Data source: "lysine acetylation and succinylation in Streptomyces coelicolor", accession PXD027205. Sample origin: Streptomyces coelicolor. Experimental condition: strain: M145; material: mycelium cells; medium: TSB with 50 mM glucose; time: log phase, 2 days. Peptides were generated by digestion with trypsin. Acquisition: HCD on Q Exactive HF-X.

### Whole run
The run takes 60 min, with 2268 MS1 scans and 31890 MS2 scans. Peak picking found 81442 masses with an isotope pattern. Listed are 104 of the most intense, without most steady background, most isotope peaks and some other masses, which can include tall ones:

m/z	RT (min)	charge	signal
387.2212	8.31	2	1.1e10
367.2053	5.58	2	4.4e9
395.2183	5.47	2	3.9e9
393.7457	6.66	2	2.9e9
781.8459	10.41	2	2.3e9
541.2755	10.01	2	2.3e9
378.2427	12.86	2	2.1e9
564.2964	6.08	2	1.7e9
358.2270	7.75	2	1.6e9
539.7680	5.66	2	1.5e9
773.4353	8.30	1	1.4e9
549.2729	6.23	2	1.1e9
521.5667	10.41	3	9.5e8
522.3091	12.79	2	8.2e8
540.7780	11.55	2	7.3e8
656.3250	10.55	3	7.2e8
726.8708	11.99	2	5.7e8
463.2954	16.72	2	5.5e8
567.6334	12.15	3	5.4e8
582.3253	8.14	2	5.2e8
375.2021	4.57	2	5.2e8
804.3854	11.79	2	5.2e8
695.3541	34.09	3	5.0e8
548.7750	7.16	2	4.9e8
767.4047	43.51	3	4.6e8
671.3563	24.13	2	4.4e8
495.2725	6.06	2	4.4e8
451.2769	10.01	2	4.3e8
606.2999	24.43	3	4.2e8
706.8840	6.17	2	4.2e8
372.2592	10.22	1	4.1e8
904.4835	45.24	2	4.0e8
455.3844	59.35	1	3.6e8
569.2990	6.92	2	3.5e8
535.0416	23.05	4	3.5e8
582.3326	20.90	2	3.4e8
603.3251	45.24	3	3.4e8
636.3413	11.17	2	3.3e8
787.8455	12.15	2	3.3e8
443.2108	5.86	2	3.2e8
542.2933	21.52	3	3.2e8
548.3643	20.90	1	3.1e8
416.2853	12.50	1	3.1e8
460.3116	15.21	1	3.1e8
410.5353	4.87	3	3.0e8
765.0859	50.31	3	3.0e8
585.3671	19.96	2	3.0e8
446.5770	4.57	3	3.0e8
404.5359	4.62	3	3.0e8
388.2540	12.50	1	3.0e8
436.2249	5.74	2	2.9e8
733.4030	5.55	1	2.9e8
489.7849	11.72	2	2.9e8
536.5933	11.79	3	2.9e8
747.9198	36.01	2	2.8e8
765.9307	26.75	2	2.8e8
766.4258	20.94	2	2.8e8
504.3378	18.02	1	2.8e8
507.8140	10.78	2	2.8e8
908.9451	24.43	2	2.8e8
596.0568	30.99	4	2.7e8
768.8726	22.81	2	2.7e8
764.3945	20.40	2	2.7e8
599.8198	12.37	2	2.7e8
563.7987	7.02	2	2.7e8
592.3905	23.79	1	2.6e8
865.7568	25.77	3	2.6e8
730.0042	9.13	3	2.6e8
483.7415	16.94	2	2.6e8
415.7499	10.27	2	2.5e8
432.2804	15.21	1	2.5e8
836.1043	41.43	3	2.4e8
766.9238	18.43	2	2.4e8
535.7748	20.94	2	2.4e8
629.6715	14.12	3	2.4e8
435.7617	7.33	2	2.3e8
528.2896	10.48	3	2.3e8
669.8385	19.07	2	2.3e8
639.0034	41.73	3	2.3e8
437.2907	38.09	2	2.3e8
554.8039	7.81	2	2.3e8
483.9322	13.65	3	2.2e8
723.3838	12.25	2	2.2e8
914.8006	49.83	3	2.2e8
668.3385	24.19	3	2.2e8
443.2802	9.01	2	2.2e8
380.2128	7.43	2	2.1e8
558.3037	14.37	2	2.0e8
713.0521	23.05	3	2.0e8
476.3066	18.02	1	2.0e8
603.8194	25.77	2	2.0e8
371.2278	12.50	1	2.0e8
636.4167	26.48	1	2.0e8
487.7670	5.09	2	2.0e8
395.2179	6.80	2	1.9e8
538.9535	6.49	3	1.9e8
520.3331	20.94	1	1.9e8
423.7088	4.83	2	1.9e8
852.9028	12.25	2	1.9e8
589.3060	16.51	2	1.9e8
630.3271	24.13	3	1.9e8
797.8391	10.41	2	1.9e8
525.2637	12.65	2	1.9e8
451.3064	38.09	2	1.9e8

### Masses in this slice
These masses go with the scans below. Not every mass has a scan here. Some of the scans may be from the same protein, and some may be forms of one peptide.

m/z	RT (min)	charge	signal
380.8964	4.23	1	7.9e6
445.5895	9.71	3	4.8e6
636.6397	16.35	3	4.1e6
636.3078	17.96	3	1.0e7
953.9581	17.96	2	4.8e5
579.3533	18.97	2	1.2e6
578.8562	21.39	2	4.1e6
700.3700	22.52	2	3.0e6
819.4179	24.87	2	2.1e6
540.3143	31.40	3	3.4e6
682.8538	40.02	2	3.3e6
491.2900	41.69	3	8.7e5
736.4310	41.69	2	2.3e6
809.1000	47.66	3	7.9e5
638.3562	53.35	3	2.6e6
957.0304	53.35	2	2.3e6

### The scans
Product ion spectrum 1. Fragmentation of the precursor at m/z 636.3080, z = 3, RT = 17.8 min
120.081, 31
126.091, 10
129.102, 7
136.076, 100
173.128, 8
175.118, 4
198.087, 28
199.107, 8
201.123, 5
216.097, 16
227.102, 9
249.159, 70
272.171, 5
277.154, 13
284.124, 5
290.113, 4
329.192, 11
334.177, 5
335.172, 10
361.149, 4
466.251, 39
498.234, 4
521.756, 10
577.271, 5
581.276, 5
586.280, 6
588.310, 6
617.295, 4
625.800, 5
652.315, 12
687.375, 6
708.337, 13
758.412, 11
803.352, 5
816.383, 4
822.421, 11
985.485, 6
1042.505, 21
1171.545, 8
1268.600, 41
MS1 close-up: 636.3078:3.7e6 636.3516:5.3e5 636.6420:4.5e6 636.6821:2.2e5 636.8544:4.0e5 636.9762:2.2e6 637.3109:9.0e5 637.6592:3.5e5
What each peak is:
mz,ion
136.076,imm Y
249.159,a2
1268.600,y11
466.251,y4
120.081,imm F
198.087,internal-GSA-H2O
1042.505,y9
216.097,internal-GSA
708.337,y12^2+
277.154,b2
652.315,y6
329.192,y3
822.421,y7
521.756,y9^2+
126.091,imm K(ac)-NH3
227.102,internal-PE
1171.545,y10
199.107,internal-PE-CO
586.280,y10^2+
985.485,y8
284.124,internal-PEG
581.276,y5
577.271,y10-H2O^2+
625.800,y11-H2O^2+
272.171,y2
334.177,b3
617.295,internal-PEGYK(ac)
175.118,y1
Leading candidate: LYGSAFPEGYK(ac)ADHGPR
P(correct): 99%

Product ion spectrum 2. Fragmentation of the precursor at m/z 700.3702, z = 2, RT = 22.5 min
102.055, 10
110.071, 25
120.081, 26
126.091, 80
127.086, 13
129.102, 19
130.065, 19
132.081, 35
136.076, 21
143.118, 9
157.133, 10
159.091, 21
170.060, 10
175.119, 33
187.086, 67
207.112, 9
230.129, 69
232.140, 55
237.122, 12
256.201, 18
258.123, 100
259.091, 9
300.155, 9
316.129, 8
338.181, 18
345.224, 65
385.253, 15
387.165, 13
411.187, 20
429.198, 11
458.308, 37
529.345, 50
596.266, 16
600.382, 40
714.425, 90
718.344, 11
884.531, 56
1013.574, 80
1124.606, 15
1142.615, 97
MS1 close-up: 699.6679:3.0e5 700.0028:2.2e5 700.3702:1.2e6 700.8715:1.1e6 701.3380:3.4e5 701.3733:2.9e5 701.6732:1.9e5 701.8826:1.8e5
What each peak is:
mz,ion
258.123,b2
1142.615,y10
714.425,y7
126.091,imm K(ac)-NH3
1013.574,y9
230.129,a2
345.224,y3
884.531,y8
232.140,y2
529.345,y5
600.382,y6
458.308,y4
175.119,y1
159.091,imm W
411.187,internal-EEK(ac)-H2O
1124.606,y10-H2O
387.165,b3
429.198,internal-EEK(ac)
102.055,imm E
259.091,internal-EE
143.118,imm K(ac)
300.155,internal-EK(ac)
316.129,internal-WE
Leading candidate: AWEEK(ac)NAAILGR
P(correct): 99%

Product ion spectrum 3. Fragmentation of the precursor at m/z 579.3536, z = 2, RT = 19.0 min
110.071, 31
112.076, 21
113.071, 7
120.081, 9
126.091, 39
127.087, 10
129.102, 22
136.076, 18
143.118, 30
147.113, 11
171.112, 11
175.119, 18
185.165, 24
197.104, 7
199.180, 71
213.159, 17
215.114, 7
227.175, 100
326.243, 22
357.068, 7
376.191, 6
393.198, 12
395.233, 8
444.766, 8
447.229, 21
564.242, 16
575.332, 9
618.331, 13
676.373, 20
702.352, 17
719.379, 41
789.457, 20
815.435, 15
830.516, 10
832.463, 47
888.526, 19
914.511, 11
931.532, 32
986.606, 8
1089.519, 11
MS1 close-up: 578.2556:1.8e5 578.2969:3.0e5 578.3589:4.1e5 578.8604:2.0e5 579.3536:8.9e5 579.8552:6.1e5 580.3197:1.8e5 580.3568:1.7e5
What each peak is:
mz,ion
227.175,b2
199.180,a2
832.463,y7
719.379,y6
931.532,y8
185.165,internal-LV-CO
326.243,b3
447.229,y4
175.119,y1
213.159,internal-LV
702.352,y6-NH3
815.435,y7-NH3
618.331,y5
914.511,y8-NH3
376.191,y3
Leading candidate: LLVLTK(carb)ANSR
P(correct): 90%

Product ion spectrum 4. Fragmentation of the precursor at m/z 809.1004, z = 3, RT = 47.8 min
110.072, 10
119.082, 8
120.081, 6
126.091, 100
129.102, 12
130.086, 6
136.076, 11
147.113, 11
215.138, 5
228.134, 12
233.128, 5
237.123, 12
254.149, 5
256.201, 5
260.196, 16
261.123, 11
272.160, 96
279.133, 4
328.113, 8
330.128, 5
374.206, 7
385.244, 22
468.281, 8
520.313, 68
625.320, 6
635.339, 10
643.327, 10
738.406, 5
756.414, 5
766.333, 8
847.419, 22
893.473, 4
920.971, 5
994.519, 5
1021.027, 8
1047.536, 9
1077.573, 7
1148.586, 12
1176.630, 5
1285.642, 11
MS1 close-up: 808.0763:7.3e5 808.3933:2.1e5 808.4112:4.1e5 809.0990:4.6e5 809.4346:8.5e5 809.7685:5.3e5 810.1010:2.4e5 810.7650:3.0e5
What each peak is:
mz,ion
126.091,imm K(ac)-NH3
272.160,b2
520.313,y4
847.419,y7
385.244,b3
260.196,y2
1148.586,y10
129.102,y1-H2O
147.113,y1
136.076,imm Y
1285.642,y11
261.123,internal-PY
110.072,imm H
643.327,y11^2+
635.339,y5
1047.536,y9
468.281,b4-H2O
328.113,internal-PDD
1021.027,y18^2+
1077.573,y19^2+
374.206,internal-PYL
130.086,y1-NH3
254.149,b2-H2O
233.128,internal-PY-CO
215.138,internal-IT
756.414,y13^2+
330.128,internal-AEE
920.971,y16^2+
Leading candidate: TK(ac)ITVAEELLHTSLPDDPYLK
P(correct): 99%

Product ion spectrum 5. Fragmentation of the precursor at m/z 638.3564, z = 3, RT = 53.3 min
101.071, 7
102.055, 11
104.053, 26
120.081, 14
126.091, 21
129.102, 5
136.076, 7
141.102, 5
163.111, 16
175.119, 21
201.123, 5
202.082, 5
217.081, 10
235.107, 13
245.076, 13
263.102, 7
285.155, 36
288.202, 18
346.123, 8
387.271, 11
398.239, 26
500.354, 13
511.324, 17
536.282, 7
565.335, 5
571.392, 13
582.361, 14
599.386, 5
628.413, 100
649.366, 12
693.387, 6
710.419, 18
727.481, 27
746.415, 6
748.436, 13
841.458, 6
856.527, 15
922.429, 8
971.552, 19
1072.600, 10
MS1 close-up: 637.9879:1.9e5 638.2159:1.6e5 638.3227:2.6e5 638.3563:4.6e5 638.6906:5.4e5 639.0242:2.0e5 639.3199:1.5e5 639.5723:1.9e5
What each peak is:
mz,ion
628.413,y6
285.155,b2
727.481,y7
104.053,imm M
398.239,b3
175.119,y1
126.091,imm K(ac)-NH3
971.552,y9
288.202,y2
710.419,b6
511.324,b4
856.527,y8
582.361,b5
245.076,internal-DE
571.392,y5
500.354,y4
387.271,y3
102.055,imm E
1072.600,y10
217.081,internal-TD
346.123,internal-TDE
101.071,imm Q
693.387,b6-NH3
841.458,b7
565.335,b5-NH3
Leading candidate: NK(ac)LLAQMTDEVGALVLR
P(correct): 98%

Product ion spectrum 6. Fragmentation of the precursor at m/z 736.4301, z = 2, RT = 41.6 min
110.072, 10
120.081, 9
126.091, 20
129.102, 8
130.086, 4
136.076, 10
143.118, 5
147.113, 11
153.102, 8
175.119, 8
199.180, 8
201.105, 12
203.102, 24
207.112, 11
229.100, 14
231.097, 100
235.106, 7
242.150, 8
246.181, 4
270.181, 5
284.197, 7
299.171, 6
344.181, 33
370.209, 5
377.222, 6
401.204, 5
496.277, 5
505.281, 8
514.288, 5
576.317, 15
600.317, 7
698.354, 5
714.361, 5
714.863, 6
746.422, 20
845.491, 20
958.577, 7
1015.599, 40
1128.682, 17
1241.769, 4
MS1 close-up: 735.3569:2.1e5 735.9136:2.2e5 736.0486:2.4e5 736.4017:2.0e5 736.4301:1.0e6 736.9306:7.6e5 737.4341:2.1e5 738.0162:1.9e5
What each peak is:
mz,ion
231.097,b2
1015.599,y9
344.181,b3
203.102,a2
126.091,imm K(ac)-NH3
746.422,y6
845.491,y7
1128.682,y10
576.317,y5
147.113,y1
129.102,y1-H2O
505.281,y4
242.150,internal-K(ac)A
958.577,y8
284.197,internal-ILG
377.222,y3
496.277,b5-H2O
143.118,imm K(ac)
370.209,internal-K(ac)AQ
514.288,b5
270.181,internal-VK(ac)
246.181,y2
130.086,y1-NH3
1241.769,y11
Leading candidate: TEILGLVK(ac)AQMVK
P(correct): 99%

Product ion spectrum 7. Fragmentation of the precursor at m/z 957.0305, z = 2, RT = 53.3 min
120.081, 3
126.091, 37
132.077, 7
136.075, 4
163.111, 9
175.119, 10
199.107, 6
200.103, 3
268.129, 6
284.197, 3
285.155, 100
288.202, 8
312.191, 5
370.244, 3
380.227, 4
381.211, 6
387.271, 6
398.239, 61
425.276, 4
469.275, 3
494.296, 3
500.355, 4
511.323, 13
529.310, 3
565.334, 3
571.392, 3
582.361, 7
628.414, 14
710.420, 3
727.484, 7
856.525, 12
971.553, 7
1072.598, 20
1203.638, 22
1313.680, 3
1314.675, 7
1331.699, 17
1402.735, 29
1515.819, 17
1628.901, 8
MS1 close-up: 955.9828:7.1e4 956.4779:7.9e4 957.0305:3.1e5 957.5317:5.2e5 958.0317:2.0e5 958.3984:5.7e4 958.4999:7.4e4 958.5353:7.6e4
Same neutral mass as scan 5, in a different charge state and at about the same time. Recurring here: scan 5's y3, y4, y5, y6, y7, y8, y9 and y10.
What each peak is:
mz,ion
285.155,b2
398.239,b3
126.091,imm K(ac)-NH3
1402.735,y13
1203.638,y11
1072.598,y10
1515.819,y14
1331.699,y12
628.414,y6
511.323,b4
856.525,y8
175.119,y1
288.202,y2
1628.901,y15
727.484,y7
971.553,y9
1314.675,y12-NH3
582.361,b5
381.211,b3-NH3
268.129,b2-NH3
387.271,y3
500.355,y4
380.227,b3-H2O
370.244,a3
284.197,internal-K(ac)L
1313.680,y12-H2O
710.420,b6
565.334,b5-NH3
494.296,b4-NH3
200.103,internal-AQ
571.392,y5
Leading candidate: NK(ac)LLAQMTDEVGALVLR
P(correct): 99%

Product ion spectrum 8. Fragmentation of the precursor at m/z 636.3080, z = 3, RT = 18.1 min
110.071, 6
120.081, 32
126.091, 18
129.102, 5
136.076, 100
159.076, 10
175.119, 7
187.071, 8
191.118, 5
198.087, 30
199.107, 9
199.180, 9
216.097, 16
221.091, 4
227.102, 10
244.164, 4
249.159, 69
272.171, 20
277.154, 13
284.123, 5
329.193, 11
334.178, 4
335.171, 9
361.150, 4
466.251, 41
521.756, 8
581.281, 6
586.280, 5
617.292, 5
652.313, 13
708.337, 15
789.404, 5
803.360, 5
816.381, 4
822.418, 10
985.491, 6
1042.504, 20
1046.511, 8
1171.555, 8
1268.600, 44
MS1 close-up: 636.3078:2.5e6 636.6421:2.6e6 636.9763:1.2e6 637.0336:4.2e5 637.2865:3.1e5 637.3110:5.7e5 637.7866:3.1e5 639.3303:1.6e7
Same precursor as scan 1 and at about the same time. Recurring here: that scan's y7, y8, y9, y9^2+, y10, y10^2+, y11 and y12^2+.
What each peak is:
mz,ion
136.076,imm Y
249.159,a2
1268.600,y11
466.251,y4
120.081,imm F
198.087,internal-GSA-H2O
1042.504,y9
272.171,y2
126.091,imm K(ac)-NH3
216.097,internal-GSA
708.337,y12^2+
652.313,y6
277.154,b2
329.193,y3
822.418,y7
227.102,internal-PE
159.076,internal-SA
199.107,internal-PE-CO
521.756,y9^2+
1171.555,y10
187.071,internal-EG
175.119,y1
581.281,y5
110.071,imm H
985.491,y8
284.123,internal-PEG
617.292,internal-PEGYK(ac)
586.280,y10^2+
221.091,internal-YG
334.178,b3
Leading candidate: LYGSAFPEGYK(ac)ADHGPR
P(correct): 99%

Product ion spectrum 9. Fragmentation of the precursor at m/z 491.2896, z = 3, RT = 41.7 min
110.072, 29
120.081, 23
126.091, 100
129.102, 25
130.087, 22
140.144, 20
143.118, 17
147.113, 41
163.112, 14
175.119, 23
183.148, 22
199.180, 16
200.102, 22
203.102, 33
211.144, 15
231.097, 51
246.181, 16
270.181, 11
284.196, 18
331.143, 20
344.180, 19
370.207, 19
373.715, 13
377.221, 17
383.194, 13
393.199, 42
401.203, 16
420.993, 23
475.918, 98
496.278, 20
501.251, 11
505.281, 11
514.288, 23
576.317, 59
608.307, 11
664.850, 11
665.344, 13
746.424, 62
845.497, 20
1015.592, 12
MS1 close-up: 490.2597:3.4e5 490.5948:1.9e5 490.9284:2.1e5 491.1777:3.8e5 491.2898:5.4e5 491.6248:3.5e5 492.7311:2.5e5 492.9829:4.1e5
Same neutral mass as scan 6, at another charge and at about the same time. Shared peaks include that scan's y1, y2, y3, y4, y5, y6, y7 and y9.
What each peak is:
mz,ion
126.091,imm K(ac)-NH3
746.424,y6
576.317,y5
231.097,b2
147.113,y1
203.102,a2
129.102,y1-H2O
514.288,b5
130.087,y1-NH3
496.278,b5-H2O
845.497,y7
331.143,internal-AQM
370.207,internal-K(ac)AQ
344.180,b3
284.196,internal-ILG
143.118,imm K(ac)
377.221,y3
246.181,y2
373.715,y6^2+
1015.592,y9
270.181,internal-GLV
501.251,internal-K(ac)AQM
505.281,y4
Leading candidate: TEILGLVK(ac)AQMVK
P(correct): 99%

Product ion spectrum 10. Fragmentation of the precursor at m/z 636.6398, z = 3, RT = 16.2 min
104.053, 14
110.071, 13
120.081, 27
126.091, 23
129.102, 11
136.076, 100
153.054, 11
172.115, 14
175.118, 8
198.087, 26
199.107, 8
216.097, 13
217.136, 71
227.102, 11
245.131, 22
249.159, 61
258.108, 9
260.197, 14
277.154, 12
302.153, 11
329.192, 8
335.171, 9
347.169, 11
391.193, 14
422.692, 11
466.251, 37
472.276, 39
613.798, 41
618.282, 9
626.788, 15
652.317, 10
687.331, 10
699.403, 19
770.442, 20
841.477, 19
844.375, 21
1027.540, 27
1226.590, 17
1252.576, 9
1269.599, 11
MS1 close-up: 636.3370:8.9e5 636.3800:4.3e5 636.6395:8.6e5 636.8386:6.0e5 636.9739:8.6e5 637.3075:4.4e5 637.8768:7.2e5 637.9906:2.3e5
What each peak is: no ion series assigned
Leading candidate: no reliable match

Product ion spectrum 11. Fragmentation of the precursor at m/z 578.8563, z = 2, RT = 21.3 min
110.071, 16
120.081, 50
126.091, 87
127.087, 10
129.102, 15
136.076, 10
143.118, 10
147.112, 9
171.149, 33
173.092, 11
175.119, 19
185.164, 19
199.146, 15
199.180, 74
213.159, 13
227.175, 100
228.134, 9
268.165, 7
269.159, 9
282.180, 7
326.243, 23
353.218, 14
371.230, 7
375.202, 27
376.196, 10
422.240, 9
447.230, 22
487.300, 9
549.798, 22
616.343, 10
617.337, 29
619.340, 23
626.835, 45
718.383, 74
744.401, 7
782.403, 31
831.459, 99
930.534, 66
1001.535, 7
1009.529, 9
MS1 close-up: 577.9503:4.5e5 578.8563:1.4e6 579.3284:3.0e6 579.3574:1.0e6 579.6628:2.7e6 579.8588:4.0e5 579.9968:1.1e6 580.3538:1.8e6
Compared with scan 3, this peptide measures about 0.99 Da lighter. The peaks in common include scan 3's b2, b3, y1, y3 and y4. Shifted by that mass: scan 3's y5 to 617.337, y6 to 718.383, y7 to 831.459, y8 to 930.534.
What each peak is:
mz,ion
227.175,b2
831.459,y7
126.091,imm K(ac)-NH3
199.180,a2
718.383,y6
930.534,y8
617.337,y5
326.243,b3
447.230,y4
175.119,y1
185.164,internal-LV-CO
213.159,internal-LV
376.196,y3
143.118,imm K(ac)
Leading candidate: LLVLTK(ac)ANSR
P(correct): 99%

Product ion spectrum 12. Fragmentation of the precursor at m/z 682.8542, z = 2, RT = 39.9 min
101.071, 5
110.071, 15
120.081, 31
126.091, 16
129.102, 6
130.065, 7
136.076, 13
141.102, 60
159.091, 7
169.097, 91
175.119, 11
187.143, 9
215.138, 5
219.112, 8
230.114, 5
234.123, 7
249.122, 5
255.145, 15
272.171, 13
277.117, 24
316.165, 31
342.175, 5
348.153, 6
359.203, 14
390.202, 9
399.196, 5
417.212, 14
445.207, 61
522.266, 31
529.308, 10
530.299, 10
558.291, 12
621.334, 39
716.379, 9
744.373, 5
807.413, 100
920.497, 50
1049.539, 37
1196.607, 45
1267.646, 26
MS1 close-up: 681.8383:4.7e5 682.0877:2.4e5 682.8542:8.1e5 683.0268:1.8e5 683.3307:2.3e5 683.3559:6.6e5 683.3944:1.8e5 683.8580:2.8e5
What each peak is:
mz,ion
807.413,y6
169.097,b2
445.207,b4
141.102,a2
920.497,y7
1196.607,y9
621.334,y5
1049.539,y8
316.165,b3
120.081,imm F
522.266,y4
1267.646,y10
277.117,internal-FE
255.145,y2-NH3
417.212,a4
359.203,y3
272.171,y2
136.076,imm Y
558.291,b5
175.119,y1
530.299,a5
716.379,a6
390.202,internal-FEI
219.112,internal-AF
159.091,imm W
348.153,internal-AFE
249.122,internal-FE-CO
342.175,y3-NH3
744.373,b6
Leading candidate: PAFEIWVYSPR
P(correct): 99%

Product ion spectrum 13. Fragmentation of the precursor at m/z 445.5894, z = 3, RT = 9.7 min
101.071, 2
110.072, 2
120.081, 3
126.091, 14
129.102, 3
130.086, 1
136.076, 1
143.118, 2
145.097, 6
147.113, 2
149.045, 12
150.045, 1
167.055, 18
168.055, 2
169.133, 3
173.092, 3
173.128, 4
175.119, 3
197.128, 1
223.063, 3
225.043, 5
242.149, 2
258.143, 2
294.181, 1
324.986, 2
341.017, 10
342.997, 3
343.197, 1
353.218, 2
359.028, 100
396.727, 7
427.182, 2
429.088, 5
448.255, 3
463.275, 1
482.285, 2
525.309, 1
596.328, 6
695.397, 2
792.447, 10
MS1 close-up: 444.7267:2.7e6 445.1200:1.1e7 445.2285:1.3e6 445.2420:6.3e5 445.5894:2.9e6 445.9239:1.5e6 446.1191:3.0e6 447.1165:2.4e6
What each peak is:
mz,ion
126.091,imm K(ac)-NH3
792.447,y7
396.727,y7^2+
596.328,y5
145.097,a2
173.092,b2
175.119,y1
143.118,imm K(ac)
695.397,y6
110.072,imm H
482.285,y4
525.309,b5-H2O
343.197,b3
Leading candidate: TAK(ac)SIPVNAHVR
P(correct): 99%

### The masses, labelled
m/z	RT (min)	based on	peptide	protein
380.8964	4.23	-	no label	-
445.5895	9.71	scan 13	TAK(ac)SIPVNAHVR	Uncharacterized protein (Q8CJY0)
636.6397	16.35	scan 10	no label	-
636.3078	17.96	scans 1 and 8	LYGSAFPEGYK(ac)ADHGPR	Uncharacterized protein (Q8CJY0)
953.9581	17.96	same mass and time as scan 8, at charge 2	LYGSAFPEGYK(ac)ADHGPR	Uncharacterized protein (Q8CJY0)
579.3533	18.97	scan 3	LLVLTK(carb)ANSR	Uncharacterized protein (Q8CJY0)
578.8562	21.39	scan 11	LLVLTK(ac)ANSR	Uncharacterized protein (Q8CJY0)
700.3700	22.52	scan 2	AWEEK(ac)NAAILGR	Uncharacterized protein (Q8CJY0)
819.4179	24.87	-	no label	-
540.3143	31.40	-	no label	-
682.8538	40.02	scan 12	PAFEIWVYSPR	Uncharacterized protein (Q8CJY0)
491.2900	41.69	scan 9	TEILGLVK(ac)AQMVK	Uncharacterized protein (Q8CJY0)
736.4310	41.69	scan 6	TEILGLVK(ac)AQMVK	Uncharacterized protein (Q8CJY0)
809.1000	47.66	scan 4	TK(ac)ITVAEELLHTSLPDDPYLK	Uncharacterized protein (Q8CJY0)
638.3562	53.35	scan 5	NK(ac)LLAQMTDEVGALVLR	Uncharacterized protein (Q8CJY0)
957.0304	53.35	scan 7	NK(ac)LLAQMTDEVGALVLR	Uncharacterized protein (Q8CJY0)

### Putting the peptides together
- Scans 1, 2, 3, 4, 5, 6, 7, 8, 9, 11, 12 and 13: 8 peptides of Uncharacterized protein (SCO2999, Q8CJY0). These scans cover residues 321-330, 553-569, 828-838, 865-877, 1096-1107, 1237-1253, 1324-1344 and 1608-1619 of its 1653 residues.